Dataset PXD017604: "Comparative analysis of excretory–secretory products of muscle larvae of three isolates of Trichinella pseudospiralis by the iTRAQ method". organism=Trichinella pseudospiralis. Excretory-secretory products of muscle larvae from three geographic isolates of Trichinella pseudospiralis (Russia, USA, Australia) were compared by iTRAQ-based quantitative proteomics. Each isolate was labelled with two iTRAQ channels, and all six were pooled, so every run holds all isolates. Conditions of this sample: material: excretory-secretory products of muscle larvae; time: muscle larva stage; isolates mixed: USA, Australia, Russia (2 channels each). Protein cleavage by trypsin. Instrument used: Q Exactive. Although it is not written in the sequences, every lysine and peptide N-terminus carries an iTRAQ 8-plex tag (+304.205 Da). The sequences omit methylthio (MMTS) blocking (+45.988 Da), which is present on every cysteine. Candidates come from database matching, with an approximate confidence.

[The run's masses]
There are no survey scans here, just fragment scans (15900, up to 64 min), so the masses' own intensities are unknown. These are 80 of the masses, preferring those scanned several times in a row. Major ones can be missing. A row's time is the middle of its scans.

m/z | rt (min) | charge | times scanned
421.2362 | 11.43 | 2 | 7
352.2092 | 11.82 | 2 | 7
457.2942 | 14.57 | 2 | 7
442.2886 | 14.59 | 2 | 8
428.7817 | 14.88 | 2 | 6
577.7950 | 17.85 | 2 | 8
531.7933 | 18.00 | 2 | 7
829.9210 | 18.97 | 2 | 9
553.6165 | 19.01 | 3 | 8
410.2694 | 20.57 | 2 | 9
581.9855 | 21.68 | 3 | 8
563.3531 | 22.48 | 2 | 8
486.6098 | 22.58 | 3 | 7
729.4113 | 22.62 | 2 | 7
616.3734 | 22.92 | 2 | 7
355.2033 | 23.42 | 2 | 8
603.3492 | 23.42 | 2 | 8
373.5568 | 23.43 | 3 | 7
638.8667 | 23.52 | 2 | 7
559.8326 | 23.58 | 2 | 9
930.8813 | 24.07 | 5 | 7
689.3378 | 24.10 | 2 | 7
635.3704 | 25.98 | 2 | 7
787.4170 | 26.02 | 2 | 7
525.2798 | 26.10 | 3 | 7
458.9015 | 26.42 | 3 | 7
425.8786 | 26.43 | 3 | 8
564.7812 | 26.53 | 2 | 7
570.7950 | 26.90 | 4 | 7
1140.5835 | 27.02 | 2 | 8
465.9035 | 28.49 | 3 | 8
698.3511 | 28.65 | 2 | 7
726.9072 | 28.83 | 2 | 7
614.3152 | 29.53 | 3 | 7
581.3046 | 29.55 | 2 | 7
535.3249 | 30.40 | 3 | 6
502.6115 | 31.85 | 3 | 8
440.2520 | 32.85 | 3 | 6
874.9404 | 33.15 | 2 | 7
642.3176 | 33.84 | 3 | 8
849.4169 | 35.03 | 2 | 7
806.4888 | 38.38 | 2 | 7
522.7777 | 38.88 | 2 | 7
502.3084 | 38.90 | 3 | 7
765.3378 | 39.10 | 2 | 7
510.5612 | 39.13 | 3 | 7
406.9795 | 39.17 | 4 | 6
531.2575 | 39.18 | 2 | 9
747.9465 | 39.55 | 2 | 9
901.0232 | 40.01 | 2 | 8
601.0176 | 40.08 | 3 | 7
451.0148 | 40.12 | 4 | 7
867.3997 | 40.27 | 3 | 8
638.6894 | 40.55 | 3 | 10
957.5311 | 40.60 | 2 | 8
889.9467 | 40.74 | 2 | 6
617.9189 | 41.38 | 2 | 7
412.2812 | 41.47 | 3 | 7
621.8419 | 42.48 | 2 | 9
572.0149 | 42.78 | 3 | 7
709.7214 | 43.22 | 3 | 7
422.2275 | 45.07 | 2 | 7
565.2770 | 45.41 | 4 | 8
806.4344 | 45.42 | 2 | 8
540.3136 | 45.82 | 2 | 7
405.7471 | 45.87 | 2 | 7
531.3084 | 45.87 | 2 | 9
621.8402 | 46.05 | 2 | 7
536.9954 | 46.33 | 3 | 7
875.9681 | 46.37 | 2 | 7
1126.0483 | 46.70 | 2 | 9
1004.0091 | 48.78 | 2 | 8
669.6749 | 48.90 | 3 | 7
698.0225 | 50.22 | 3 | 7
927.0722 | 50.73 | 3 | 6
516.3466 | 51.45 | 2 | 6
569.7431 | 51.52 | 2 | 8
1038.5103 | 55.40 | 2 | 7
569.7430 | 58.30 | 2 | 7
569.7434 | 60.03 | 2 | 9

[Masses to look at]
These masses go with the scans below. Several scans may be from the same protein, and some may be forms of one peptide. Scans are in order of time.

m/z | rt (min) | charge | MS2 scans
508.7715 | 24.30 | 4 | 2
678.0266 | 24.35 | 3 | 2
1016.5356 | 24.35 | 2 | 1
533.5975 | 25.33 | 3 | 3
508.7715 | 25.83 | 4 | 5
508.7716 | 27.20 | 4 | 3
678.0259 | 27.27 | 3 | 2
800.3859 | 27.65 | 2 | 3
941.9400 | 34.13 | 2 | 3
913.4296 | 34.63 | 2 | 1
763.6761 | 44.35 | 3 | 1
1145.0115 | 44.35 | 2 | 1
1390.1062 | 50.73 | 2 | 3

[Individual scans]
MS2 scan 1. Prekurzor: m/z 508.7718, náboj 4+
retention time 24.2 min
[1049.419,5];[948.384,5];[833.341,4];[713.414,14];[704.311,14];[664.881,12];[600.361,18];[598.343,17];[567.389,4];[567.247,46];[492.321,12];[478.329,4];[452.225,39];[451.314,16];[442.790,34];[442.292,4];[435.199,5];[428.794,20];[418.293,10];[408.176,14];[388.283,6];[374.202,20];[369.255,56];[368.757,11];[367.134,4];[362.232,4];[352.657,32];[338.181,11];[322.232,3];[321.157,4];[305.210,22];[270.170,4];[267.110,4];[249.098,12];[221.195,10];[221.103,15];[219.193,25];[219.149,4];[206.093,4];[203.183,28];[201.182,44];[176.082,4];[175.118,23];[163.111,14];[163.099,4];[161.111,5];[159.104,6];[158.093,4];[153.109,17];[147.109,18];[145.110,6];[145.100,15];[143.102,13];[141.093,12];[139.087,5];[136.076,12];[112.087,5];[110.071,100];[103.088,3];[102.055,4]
Proposed sequence: KFVTDEHN[Deamidated]NYR
Conf.: 99%
Source protein: GLIPR1-like protein 1 (GLIPR1L1, A0A0V1FPM9)
Peak assignments: 175.118: y1+; 338.181: y2+; 452.225: y3+; 567.247: y4+; 704.311: y5+; 352.657: y5++; 833.341: y6+; 948.384: y7+; 1049.419: y8+; 369.255: b1++; 442.790: b2++; 492.321: b3++; 600.361: b5++; 664.881: b6++; 158.093: y1-NH3+; 321.157: y2-NH3+; 435.199: y3-NH3+; 408.176: y6-H2O++; 367.134: HN[Deamidated]N internal; 102.055: immonium E; 110.071: immonium H; 112.087: immonium R-NH3; 136.076: immonium Y; 305.210: cleaved tag

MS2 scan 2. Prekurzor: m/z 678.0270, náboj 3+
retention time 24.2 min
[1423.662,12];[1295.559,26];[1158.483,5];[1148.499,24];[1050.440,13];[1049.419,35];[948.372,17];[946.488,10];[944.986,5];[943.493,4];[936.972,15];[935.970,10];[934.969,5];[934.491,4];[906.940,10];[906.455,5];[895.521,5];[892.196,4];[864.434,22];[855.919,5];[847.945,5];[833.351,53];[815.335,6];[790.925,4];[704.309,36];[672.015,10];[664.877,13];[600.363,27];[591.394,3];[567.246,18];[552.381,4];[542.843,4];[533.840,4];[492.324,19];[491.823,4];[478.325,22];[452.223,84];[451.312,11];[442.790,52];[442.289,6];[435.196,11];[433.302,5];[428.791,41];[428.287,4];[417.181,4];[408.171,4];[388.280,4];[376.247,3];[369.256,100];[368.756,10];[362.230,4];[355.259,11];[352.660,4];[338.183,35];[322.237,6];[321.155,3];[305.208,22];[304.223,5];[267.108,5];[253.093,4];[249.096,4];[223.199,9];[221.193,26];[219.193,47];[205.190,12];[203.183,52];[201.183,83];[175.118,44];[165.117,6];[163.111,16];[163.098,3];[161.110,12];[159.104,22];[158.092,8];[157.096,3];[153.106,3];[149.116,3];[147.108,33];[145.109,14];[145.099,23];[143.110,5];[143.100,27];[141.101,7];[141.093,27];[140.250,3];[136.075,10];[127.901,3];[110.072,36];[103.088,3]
Same neutral mass as scan 1, in a different charge state and at about the same time. Shared peaks include scan 1's y2+, y3+, y4+, y5+, y5++, y6+, y7+ and y8+.
Proposed sequence: KFVTDEHN[Deamidated]NYR
Conf.: 99%
Source protein: GLIPR1-like protein 1 (GLIPR1L1, A0A0V1FPM9)
Peak assignments: 175.118: y1+; 338.183: y2+; 452.223: y3+; 567.246: y4+; 704.309: y5+; 352.660: y5++; 833.351: y6+; 417.181: y6++; 948.372: y7+; 1049.419: y8+; 1148.499: y9+; 1295.559: y10+; 369.256: b1++; 442.790: b2++; 492.324: b3++; 542.843: b4++; 600.363: b5++; 664.877: b6++; 790.925: b8++; 847.945: b9++; 158.092: y1-NH3+; 321.155: y2-NH3+; 435.196: y3-NH3+; 815.335: y6-H2O+; 408.171: y6-H2O++; 533.840: b4-H2O++; 672.015: precursor-H2O+++; 249.096: EH-H2O internal; 253.093: HN[Deamidated] internal; 267.108: EH internal; 110.072: immonium H; 136.075: immonium Y; 305.208: cleaved tag

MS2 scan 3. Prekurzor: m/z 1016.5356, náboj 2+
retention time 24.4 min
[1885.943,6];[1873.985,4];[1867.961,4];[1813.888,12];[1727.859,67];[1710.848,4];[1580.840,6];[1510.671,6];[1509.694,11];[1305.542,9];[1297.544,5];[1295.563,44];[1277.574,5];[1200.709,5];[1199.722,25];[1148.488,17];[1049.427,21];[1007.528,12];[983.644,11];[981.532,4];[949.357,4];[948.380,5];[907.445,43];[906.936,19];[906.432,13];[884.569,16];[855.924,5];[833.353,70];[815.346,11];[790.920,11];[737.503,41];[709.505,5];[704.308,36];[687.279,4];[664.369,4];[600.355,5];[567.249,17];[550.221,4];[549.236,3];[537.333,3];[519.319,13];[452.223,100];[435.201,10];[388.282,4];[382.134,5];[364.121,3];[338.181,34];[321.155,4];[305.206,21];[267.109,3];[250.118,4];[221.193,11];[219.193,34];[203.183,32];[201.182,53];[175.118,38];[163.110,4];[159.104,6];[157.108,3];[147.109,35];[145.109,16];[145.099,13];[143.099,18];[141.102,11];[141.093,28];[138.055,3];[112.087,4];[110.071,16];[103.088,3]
The same neutral mass as scan 1, at another charge and at about the same time. Recurring here: scan 1's y1+, y2+, y3+, y4+, y5+, y6+, y7+ and y8+.
Proposed sequence: KFVTDEHN[Deamidated]NYR
Conf.: 99%
Source protein: GLIPR1-like protein 1 (GLIPR1L1, A0A0V1FPM9)
Peak assignments: 175.118: y1+; 338.181: y2+; 452.223: y3+; 567.249: y4+; 704.308: y5+; 833.353: y6+; 948.380: y7+; 1049.427: y8+; 1148.488: y9+; 1295.563: y10+; 737.503: b1+; 884.569: b2+; 983.644: b3+; 1199.722: b5+; 600.355: b5++; 1580.840: b8+; 790.920: b8++; 157.108: y1-H2O+; 321.155: y2-NH3+; 435.201: y3-NH3+; 549.236: y4-H2O+; 550.221: y4-NH3+; 687.279: y5-NH3+; 815.346: y6-H2O+; 709.505: a1+; 1007.528: precursor-H2O++; 267.109: EH internal; 364.121: DEH-H2O internal; 382.134: DEH internal; 110.071: immonium H; 112.087: immonium R-NH3

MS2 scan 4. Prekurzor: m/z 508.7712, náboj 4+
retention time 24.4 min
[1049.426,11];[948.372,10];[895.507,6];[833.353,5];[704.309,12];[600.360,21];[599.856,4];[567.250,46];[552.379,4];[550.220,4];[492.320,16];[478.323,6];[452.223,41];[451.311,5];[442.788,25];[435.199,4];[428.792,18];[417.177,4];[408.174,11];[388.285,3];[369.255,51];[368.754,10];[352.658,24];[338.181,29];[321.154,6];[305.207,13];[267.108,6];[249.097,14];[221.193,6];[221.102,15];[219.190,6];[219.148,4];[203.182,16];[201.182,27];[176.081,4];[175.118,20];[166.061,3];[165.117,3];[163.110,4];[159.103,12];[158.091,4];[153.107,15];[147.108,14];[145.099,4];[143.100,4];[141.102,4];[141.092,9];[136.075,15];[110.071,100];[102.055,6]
The same neutral mass as scan 3, at another charge and at about the same time. Shared peaks include that scan's y1+, y2+, y3+, y4+, y5+, y6+, y7+ and y8+.
Proposed sequence: KFVTDEHN[Deamidated]NYR
Conf.: 98%
Source protein: GLIPR1-like protein 1 (GLIPR1L1, A0A0V1FPM9)
Peak assignments: 175.118: y1+; 338.181: y2+; 452.223: y3+; 567.250: y4+; 704.309: y5+; 352.658: y5++; 833.353: y6+; 417.177: y6++; 948.372: y7+; 1049.426: y8+; 369.255: b1++; 442.788: b2++; 492.320: b3++; 600.360: b5++; 158.091: y1-NH3+; 321.154: y2-NH3+; 435.199: y3-NH3+; 550.220: y4-NH3+; 408.174: y6-H2O++; 249.097: EH-H2O internal; 267.108: EH internal; 102.055: immonium E; 110.071: immonium H; 136.075: immonium Y

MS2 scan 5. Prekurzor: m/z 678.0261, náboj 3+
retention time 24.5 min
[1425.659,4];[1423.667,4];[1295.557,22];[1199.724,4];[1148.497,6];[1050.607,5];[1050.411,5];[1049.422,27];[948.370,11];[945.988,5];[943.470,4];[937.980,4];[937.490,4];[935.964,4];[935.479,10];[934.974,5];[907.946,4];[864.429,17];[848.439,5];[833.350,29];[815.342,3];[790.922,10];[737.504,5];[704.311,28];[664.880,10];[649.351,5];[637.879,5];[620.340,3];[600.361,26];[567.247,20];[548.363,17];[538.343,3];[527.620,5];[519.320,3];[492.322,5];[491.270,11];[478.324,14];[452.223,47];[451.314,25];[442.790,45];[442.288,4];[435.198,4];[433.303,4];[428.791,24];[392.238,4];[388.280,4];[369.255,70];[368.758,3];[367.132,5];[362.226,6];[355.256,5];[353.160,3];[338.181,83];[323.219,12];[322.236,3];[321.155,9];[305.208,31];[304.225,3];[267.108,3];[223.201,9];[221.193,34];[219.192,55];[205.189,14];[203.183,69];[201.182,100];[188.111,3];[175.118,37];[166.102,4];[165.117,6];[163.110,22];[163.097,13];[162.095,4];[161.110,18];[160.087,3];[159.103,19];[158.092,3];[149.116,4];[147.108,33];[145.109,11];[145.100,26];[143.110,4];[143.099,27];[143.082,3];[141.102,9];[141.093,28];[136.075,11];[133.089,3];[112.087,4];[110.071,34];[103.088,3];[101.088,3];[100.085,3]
Same neutral mass as scan 3, in a different charge state and at about the same time. The peaks in common include that scan's y3+, y4+, y5+, y6+, y7+, y8+, y9+ and y10+.
Proposed sequence: KFVTDEHN[Deamidated]NYR
Conf.: 99%
Source protein: GLIPR1-like protein 1 (GLIPR1L1, A0A0V1FPM9)
Peak assignments: 175.118: y1+; 338.181: y2+; 452.223: y3+; 567.247: y4+; 704.311: y5+; 833.350: y6+; 948.370: y7+; 1049.422: y8+; 1148.497: y9+; 1295.557: y10+; 737.504: b1+; 369.255: b1++; 442.790: b2++; 492.322: b3++; 1199.724: b5+; 600.361: b5++; 664.880: b6++; 790.922: b8++; 158.092: y1-NH3+; 321.155: y2-NH3+; 435.198: y3-NH3+; 815.342: y6-H2O+; 267.108: EH internal; 367.132: HN[Deamidated]N internal; 110.071: immonium H; 112.087: immonium R-NH3; 136.075: immonium Y; 305.208: cleaved tag

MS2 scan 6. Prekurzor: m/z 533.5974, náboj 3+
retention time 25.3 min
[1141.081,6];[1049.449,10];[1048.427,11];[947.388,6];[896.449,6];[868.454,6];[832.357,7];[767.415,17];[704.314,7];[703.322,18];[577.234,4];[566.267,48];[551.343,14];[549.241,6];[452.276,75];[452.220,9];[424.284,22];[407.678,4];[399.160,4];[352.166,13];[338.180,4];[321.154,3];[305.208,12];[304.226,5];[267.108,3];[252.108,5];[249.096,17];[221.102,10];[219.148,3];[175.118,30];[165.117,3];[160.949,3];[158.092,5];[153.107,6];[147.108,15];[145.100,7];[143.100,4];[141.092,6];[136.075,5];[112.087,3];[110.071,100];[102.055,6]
Relative to scan 4, the neutral mass is about 433.29 Da lighter. Shared peaks include scan 4's y1+, y2+ and y3+.
Proposed sequence: FVTDEHNNYR
Conf.: 99%
Source protein: GLIPR1-like protein 1 (GLIPR1L1, A0A0V1FPM9)
Peak assignments: 175.118: y1+; 338.180: y2+; 452.220: y3+; 566.267: y4+; 703.322: y5+; 352.166: y5++; 832.357: y6+; 947.388: y7+; 1048.427: y8+; 452.276: b1+; 551.343: b2+; 767.415: b4+; 896.449: b5+; 158.092: y1-NH3+; 321.154: y2-NH3+; 549.241: y4-NH3+; 407.678: y6-H2O++; 704.314: b9-NH3++; 424.284: a1+; 249.096: EH-H2O internal; 252.108: HN internal; 267.108: EH internal; 102.055: immonium E; 110.071: immonium H; 112.087: immonium R-NH3; 136.075: immonium Y; 305.208: cleaved tag

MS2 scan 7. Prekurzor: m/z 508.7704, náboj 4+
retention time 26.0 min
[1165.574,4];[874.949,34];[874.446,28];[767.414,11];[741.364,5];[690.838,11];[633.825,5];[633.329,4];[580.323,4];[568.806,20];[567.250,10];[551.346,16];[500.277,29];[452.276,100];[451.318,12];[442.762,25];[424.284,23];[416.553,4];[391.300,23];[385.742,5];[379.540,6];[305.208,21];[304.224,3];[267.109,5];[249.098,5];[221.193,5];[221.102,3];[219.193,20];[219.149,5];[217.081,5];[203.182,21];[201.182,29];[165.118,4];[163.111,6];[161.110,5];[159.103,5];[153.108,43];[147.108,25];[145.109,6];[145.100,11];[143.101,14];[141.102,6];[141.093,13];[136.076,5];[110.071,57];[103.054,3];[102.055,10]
Against scan 6, the neutral mass is about 433.28 Da heavier. Recurring here: scan 6's b1+, b2+ and b4+. Moved by the same mass, divided by the ion's charge: scan 6's y5++ to 568.806 (y6++ here).
Proposed sequence: FVTDEHN[Deamidated]NYRK
Conf.: 90%
Could also be: FVTDEHNN[Deamidated]YRK, 5%
Source protein: GLIPR1-like protein 1 (GLIPR1L1, A0A0V1FPM9)
Peak assignments (first sequence): 451.318: y1+; 385.742: y3++; 442.762: y4++; 500.277: y5++; 568.806: y6++; 379.540: y6+++; 633.329: y7++; 690.838: y8++; 741.364: y9++; 452.276: b1+; 551.346: b2+; 767.414: b4+; 424.284: a1+; 217.081: TD internal; 249.098: EH-H2O internal; 267.109: EH internal; 102.055: immonium E; 110.071: immonium H; 136.076: immonium Y; 633.825: y7++ isotope

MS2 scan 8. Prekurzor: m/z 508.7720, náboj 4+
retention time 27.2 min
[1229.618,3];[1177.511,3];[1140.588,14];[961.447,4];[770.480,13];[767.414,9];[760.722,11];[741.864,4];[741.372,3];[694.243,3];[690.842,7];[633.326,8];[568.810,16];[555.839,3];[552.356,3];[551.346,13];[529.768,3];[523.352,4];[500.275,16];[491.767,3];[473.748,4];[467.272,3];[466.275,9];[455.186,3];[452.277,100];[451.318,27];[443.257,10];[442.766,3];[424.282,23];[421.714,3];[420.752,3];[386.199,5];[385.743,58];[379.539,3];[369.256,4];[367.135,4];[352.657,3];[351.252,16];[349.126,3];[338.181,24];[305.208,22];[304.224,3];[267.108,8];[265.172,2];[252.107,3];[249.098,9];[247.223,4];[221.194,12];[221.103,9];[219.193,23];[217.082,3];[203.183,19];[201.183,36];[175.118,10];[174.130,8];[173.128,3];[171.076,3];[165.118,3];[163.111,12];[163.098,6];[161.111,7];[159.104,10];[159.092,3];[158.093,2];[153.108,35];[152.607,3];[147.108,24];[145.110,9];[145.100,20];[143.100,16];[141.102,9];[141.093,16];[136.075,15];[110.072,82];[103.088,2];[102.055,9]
The same precursor as scan 7. A modification may sit on another residue here, which would move the fragments between the two sites. Recurring here: that scan's y1+, y3++, y5++, y6++, y6+++, y7++, y8++ and y9++.
Proposed sequence: FVTDEHNN[Deamidated]YRK
Conf.: 98%
Source protein: GLIPR1-like protein 1 (GLIPR1L1, A0A0V1FPM9)
Peak assignments: 451.318: y1+; 770.480: y3+; 385.743: y3++; 443.257: y4++; 500.275: y5++; 568.810: y6++; 379.539: y6+++; 633.326: y7++; 690.842: y8++; 741.372: y9++; 452.277: b1+; 551.346: b2+; 767.414: b4+; 491.767: y5-NH3++; 424.282: a1+; 523.352: a2+; 217.082: TD internal; 249.098: EH-H2O internal; 252.107: HN internal; 267.108: EH internal; 367.135: HNN[Deamidated] internal; 102.055: immonium E; 110.072: immonium H; 136.075: immonium Y

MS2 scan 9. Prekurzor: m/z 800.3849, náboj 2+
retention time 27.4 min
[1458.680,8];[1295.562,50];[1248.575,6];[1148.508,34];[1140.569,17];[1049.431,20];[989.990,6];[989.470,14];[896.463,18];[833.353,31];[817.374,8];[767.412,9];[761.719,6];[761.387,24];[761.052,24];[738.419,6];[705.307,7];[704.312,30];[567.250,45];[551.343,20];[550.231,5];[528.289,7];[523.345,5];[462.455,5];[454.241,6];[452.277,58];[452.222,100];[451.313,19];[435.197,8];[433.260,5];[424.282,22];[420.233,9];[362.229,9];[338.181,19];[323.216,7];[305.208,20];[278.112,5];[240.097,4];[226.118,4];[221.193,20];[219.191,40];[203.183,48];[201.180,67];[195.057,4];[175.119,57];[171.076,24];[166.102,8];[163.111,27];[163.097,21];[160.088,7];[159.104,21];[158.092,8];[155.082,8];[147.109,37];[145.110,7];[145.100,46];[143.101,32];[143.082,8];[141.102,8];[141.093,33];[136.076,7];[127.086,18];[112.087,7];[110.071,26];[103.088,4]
Against scan 6, the neutral mass is about 0.98 Da heavier. Recurring here: that scan's b1+, b2+, b4+, b5+, y1+, y2+ and y3+. Moved by the same mass: that scan's y4+ to 567.250, y5+ to 704.312, y6+ to 833.353, y8+ to 1049.431.
Proposed sequence: FVTDEHN[Deamidated]NYR
Conf.: 99%
Source protein: GLIPR1-like protein 1 (GLIPR1L1, A0A0V1FPM9)
Peak assignments: 175.119: y1+; 338.181: y2+; 452.222: y3+; 567.250: y4+; 704.312: y5+; 833.353: y6+; 1049.431: y8+; 1148.508: y9+; 452.277: b1+; 551.343: b2+; 767.412: b4+; 896.463: b5+; 158.092: y1-NH3+; 435.197: y3-NH3+; 550.231: y4-NH3+; 424.282: a1+; 523.345: a2+; 278.112: NY internal; 110.071: immonium H; 112.087: immonium R-NH3; 136.076: immonium Y

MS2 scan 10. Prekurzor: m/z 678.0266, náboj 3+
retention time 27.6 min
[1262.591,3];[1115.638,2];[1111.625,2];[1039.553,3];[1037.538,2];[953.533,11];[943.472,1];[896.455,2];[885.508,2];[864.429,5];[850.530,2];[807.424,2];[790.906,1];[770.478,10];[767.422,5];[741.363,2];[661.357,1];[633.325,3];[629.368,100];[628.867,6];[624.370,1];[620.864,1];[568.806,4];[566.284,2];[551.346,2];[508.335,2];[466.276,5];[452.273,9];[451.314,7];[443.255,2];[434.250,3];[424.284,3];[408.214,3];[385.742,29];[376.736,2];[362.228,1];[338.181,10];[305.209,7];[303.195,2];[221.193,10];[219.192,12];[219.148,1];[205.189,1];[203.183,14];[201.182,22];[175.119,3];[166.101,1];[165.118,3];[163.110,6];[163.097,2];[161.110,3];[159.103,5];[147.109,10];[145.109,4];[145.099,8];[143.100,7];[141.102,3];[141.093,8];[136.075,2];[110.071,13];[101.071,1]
Same neutral mass as scan 8, in a different charge state and at about the same time. The peaks in common include scan 8's b4+, y1+, y3+, y3++, y4++, y6++, y7++ and y9++.
Proposed sequence: FVTDEHNN[Deamidated]YRK
Conf.: 99%
Source protein: GLIPR1-like protein 1 (GLIPR1L1, A0A0V1FPM9)
Peak assignments: 451.314: y1+; 770.478: y3+; 385.742: y3++; 885.508: y4+; 443.255: y4++; 568.806: y6++; 633.325: y7++; 741.363: y9++; 790.906: y10++; 452.273: b1+; 551.346: b2+; 767.422: b4+; 896.455: b5+; 1262.591: b8+; 424.284: a1+; 110.071: immonium H; 136.075: immonium Y; 305.209: cleaved tag

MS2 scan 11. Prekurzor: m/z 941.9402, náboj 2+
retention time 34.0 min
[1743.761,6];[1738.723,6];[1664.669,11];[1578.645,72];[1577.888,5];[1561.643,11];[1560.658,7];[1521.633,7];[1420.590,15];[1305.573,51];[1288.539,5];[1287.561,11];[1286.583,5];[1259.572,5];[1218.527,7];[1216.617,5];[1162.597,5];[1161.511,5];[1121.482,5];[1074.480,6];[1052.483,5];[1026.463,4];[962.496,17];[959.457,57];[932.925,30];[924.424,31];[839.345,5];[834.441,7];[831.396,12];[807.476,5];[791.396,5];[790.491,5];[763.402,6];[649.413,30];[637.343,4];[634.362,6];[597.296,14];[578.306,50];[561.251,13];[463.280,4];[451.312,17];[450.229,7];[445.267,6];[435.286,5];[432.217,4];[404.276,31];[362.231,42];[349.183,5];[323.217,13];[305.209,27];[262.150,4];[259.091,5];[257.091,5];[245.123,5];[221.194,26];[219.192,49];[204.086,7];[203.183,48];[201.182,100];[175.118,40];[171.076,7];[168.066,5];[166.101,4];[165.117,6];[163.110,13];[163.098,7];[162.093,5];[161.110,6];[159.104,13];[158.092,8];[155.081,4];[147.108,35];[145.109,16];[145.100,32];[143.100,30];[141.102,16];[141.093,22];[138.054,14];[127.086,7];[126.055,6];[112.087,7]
Proposed sequence: GTDSGSDQSFFTSSR
Conf.: 99%
Source protein: GLIPR1-like protein 1 (GLIPR1L1, A0A0V1FPM9)
Peak assignments: 175.118: y1+; 262.150: y2+; 349.183: y3+; 450.229: y4+; 597.296: y5+; 831.396: y7+; 959.457: y8+; 1074.480: y9+; 1161.511: y10+; 1218.527: y11+; 1305.573: y12+; 1420.590: y13+; 1521.633: y14+; 362.231: b1+; 463.280: b2+; 578.306: b3+; 924.424: b7+; 1052.483: b8+; 1286.583: b10+; 158.092: y1-NH3+; 245.123: y2-NH3+; 432.217: y4-H2O+; 1287.561: y12-H2O+; 1288.539: y12-NH3+; 445.267: b2-H2O+; 435.286: a2+; 932.925: precursor-H2O++; 112.087: immonium R-NH3; 305.209: cleaved tag

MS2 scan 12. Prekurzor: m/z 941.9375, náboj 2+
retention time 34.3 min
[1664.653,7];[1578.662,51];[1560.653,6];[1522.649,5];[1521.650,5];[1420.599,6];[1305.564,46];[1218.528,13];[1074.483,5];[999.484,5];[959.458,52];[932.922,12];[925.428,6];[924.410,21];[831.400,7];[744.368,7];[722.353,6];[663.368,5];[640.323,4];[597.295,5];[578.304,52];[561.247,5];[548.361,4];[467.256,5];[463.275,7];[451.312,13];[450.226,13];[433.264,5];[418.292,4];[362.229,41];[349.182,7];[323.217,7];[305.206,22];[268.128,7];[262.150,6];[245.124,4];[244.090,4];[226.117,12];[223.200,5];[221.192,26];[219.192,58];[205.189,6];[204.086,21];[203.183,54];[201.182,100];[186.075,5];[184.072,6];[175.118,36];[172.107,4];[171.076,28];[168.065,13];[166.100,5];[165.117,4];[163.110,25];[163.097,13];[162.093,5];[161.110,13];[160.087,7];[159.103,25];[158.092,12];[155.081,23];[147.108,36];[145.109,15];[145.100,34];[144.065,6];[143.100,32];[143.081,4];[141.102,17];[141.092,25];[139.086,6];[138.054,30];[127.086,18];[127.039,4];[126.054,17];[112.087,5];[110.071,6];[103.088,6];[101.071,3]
Same precursor as scan 11 and at about the same time. Recurring here: that scan's y5+, y7+, y8+, y9+, y11+, y12+, y13+ and y14+.
Proposed sequence: GTDSGSDQSFFTSSR
Conf.: 99%
Source protein: GLIPR1-like protein 1 (GLIPR1L1, A0A0V1FPM9)
Peak assignments: 175.118: y1+; 262.150: y2+; 349.182: y3+; 450.226: y4+; 597.295: y5+; 744.368: y6+; 831.400: y7+; 959.458: y8+; 1074.483: y9+; 1218.528: y11+; 1305.564: y12+; 1420.599: y13+; 1521.650: y14+; 362.229: b1+; 463.275: b2+; 578.304: b3+; 722.353: b5+; 924.410: b7+; 158.092: y1-NH3+; 245.124: y2-NH3+; 932.922: precursor-H2O++; 101.071: immonium Q; 112.087: immonium R-NH3; 1522.649: y14+ isotope

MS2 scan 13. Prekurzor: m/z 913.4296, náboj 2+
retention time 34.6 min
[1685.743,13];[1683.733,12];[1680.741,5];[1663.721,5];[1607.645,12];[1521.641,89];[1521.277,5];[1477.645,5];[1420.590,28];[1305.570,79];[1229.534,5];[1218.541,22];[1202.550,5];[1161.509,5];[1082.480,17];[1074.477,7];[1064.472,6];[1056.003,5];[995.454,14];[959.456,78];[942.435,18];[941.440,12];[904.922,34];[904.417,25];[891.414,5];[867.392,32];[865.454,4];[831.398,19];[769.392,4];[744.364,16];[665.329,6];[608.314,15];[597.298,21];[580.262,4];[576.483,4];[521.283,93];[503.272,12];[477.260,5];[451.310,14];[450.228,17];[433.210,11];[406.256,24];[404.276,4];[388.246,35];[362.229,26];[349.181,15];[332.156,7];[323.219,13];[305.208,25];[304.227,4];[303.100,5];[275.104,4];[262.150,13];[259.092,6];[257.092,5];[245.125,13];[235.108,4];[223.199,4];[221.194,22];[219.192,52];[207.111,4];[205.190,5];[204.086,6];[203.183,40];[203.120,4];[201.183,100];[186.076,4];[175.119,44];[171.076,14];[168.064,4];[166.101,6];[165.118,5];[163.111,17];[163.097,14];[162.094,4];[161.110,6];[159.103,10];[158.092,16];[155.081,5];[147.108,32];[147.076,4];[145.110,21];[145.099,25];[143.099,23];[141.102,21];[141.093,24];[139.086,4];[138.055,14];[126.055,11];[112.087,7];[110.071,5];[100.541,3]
Relative to scan 12, this peptide measures about 57.02 Da lighter. Recurring here: scan 12's y5+, y6+, y7+, y8+, y9+, y11+, y12+ and y13+. Moved by the same mass: that scan's b2+ to 406.256 (b1+ here), b3+ to 521.283 (b2+ here), b5+ to 665.329 (b4+ here), b7+ to 867.392 (b6+ here).
Proposed sequence: TDSGSDQSFFTSSR
Conf.: 99%
Source protein: GLIPR1-like protein 1 (GLIPR1L1, A0A0V1FPM9)
Peak assignments: 175.119: y1+; 262.150: y2+; 349.181: y3+; 450.228: y4+; 597.298: y5+; 744.364: y6+; 831.398: y7+; 959.456: y8+; 1074.477: y9+; 1161.509: y10+; 1218.541: y11+; 1305.570: y12+; 1420.590: y13+; 406.256: b1+; 521.283: b2+; 608.314: b3+; 665.329: b4+; 867.392: b6+; 995.454: b7+; 1082.480: b8+; 1229.534: b9+; 1477.645: b11+; 158.092: y1-NH3+; 245.125: y2-NH3+; 332.156: y3-NH3+; 433.210: y4-NH3+; 580.262: y5-NH3+; 941.440: y8-H2O+; 942.435: y8-NH3+; 503.272: b2-H2O+; 1064.472: b8-H2O+; 904.417: precursor-H2O++; 904.922: precursor-NH3++; 207.111: SF-CO internal; 235.108: SF internal; 112.087: immonium R-NH3

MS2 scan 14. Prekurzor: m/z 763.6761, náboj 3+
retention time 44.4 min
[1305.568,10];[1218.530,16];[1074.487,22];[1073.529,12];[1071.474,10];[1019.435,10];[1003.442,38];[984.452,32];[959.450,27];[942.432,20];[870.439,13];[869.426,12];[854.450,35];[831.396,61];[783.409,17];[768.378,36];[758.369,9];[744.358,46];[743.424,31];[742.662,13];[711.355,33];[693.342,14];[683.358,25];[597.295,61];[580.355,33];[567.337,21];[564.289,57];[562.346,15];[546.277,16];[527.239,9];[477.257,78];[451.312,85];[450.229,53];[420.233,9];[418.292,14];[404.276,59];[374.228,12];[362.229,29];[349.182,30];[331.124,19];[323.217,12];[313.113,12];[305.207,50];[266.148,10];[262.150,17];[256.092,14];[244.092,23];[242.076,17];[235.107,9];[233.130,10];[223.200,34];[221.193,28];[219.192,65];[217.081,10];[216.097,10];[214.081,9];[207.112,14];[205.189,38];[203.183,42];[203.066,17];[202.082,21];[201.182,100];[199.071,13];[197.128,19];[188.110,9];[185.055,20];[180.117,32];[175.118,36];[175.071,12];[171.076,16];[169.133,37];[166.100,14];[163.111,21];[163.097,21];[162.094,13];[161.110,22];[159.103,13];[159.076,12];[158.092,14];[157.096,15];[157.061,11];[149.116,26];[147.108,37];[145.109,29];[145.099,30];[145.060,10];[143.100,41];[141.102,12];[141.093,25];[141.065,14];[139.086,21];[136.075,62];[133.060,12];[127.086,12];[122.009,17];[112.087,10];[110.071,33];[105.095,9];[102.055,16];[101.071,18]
Relative to scan 11, this peptide measures about 406.14 Da heavier. Shared peaks include that scan's y3+, y4+, y5+, y7+, y8+, y9+, y11+ and y12+. Moved by the same mass: scan 11's b2+ to 869.426 (b6+ here), b3+ to 984.452 (b7+ here).
Proposed sequence: GDSFGTDSGSDQSFFTSSR
Conf.: 99%
Source protein: GLIPR1-like protein 1 (GLIPR1L1, A0A0V1FPM9)
Peak assignments: 175.118: y1+; 262.150: y2+; 349.182: y3+; 450.229: y4+; 597.295: y5+; 744.358: y6+; 831.396: y7+; 959.450: y8+; 1074.487: y9+; 1218.530: y11+; 1305.568: y12+; 362.229: b1+; 477.257: b2+; 564.289: b3+; 711.355: b4+; 768.378: b5+; 869.426: b6+; 984.452: b7+; 1071.474: b8+; 158.092: y1-NH3+; 942.432: y8-NH3+; 546.277: b3-H2O+; 693.342: b4-H2O+; 683.358: a4+; 313.113: SDQ-H2O internal; 331.124: SDQ internal; 101.071: immonium Q; 112.087: immonium R-NH3

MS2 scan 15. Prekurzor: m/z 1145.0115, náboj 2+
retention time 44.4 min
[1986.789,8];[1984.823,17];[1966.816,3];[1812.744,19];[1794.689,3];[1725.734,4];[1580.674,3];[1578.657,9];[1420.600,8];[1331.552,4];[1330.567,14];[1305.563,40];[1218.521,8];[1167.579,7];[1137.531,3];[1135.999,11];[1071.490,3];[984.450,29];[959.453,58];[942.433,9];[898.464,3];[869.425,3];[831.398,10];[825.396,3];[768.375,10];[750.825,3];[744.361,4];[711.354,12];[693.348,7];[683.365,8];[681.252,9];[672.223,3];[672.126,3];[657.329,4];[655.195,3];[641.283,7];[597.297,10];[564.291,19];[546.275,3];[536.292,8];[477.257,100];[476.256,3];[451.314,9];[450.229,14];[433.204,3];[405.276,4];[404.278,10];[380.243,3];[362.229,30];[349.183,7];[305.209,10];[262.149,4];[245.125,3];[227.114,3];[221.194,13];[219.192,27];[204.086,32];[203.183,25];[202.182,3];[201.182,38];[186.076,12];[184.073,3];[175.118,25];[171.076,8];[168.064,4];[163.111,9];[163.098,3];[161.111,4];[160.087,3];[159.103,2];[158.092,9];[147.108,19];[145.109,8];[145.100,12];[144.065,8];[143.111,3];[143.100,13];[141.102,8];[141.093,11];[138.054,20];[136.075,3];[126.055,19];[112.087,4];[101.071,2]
Same neutral mass as scan 14, in a different charge state and at about the same time. The peaks in common include scan 14's y3+, y4+, y5+, y6+, y7+, y8+, y11+ and y12+.
Proposed sequence: GDSFGTDSGSDQSFFTSSR
Conf.: 99%
Source protein: GLIPR1-like protein 1 (GLIPR1L1, A0A0V1FPM9)
Peak assignments: 175.118: y1+; 262.149: y2+; 349.183: y3+; 450.229: y4+; 597.297: y5+; 744.361: y6+; 831.398: y7+; 959.453: y8+; 1218.521: y11+; 1305.563: y12+; 1420.600: y13+; 1578.657: y15+; 1725.734: y16+; 1812.744: y17+; 362.229: b1+; 477.257: b2+; 564.291: b3+; 711.354: b4+; 768.375: b5+; 869.425: b6+; 984.450: b7+; 1071.490: b8+; 1330.567: b11+; 158.092: y1-NH3+; 245.125: y2-NH3+; 433.204: y4-NH3+; 942.433: y8-NH3+; 546.275: b3-H2O+; 693.348: b4-H2O+; 536.292: a3+; 683.365: a4+; 1135.999: precursor-H2O++; 101.071: immonium Q; 112.087: immonium R-NH3; 305.209: cleaved tag

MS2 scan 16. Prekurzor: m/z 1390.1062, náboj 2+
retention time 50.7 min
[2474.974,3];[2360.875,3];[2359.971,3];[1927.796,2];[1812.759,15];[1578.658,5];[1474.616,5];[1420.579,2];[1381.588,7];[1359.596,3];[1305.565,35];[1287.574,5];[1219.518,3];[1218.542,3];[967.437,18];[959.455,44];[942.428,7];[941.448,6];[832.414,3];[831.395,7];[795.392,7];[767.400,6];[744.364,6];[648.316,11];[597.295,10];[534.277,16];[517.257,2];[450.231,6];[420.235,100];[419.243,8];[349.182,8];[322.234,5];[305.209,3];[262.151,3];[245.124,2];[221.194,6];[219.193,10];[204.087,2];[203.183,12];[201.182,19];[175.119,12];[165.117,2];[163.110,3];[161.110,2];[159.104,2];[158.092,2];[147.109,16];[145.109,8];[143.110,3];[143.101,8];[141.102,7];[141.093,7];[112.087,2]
Relative to scan 15, this peptide measures about 490.19 Da heavier. Recurring here: that scan's y6+, y7+, y8+, y11+, y12+, y13+, y15+ and y17+. Moved by the same mass: scan 15's b2+ to 967.437 (b6+ here), b6+ to 1359.596 (b10+ here), b7+ to 1474.616 (b11+ here).
Proposed sequence: N[Deamidated]NNFGDSFGTDSGSDQSFFTSSR
Conf.: 98%
Source protein: GLIPR1-like protein 1 (GLIPR1L1, A0A0V1FPM9)
Peak assignments: 175.119: y1+; 262.151: y2+; 349.182: y3+; 450.231: y4+; 597.295: y5+; 744.364: y6+; 831.395: y7+; 959.455: y8+; 1218.542: y11+; 1305.565: y12+; 1420.579: y13+; 1578.658: y15+; 1812.759: y17+; 1927.796: y18+; 2359.971: y22+; 420.235: b1+; 534.277: b2+; 648.316: b3+; 795.392: b4+; 967.437: b6+; 1359.596: b10+; 1474.616: b11+; 158.092: y1-NH3+; 245.124: y2-NH3+; 941.448: y8-H2O+; 942.428: y8-NH3+; 1287.574: y12-H2O+; 517.257: b2-NH3+; 767.400: a4+; 1381.588: precursor-NH3++; 112.087: immonium R-NH3; 305.209: cleaved tag

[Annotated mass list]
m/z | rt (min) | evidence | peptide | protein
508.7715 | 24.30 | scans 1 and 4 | KFVTDEHN[Deamidated]NYR | GLIPR1L1
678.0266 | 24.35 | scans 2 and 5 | KFVTDEHN[Deamidated]NYR | GLIPR1L1
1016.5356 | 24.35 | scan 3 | KFVTDEHN[Deamidated]NYR | GLIPR1L1
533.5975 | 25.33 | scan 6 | FVTDEHNNYR | GLIPR1L1
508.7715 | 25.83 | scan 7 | FVTDEHN[Deamidated]NYRK (site uncertain) | GLIPR1L1
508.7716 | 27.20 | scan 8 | FVTDEHNN[Deamidated]YRK | GLIPR1L1
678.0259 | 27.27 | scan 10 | FVTDEHNN[Deamidated]YRK | GLIPR1L1
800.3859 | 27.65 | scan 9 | FVTDEHN[Deamidated]NYR | GLIPR1L1
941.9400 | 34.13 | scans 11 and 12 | GTDSGSDQSFFTSSR | GLIPR1L1
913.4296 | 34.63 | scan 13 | TDSGSDQSFFTSSR | GLIPR1L1
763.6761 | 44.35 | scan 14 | GDSFGTDSGSDQSFFTSSR | GLIPR1L1
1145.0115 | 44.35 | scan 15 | GDSFGTDSGSDQSFFTSSR | GLIPR1L1
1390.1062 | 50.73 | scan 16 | N[Deamidated]NNFGDSFGTDSGSDQSFFTSSR | GLIPR1L1

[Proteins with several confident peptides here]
- Scans 1, 2, 3, 4, 5, 6, 7, 8, 9, 10, 11, 12, 13, 14, 15 and 16: 7 peptides of GLIPR1-like protein 1 (GLIPR1L1, A0A0V1FPM9). These scans cover residues 127-149 and 206-217 of its 443 residues.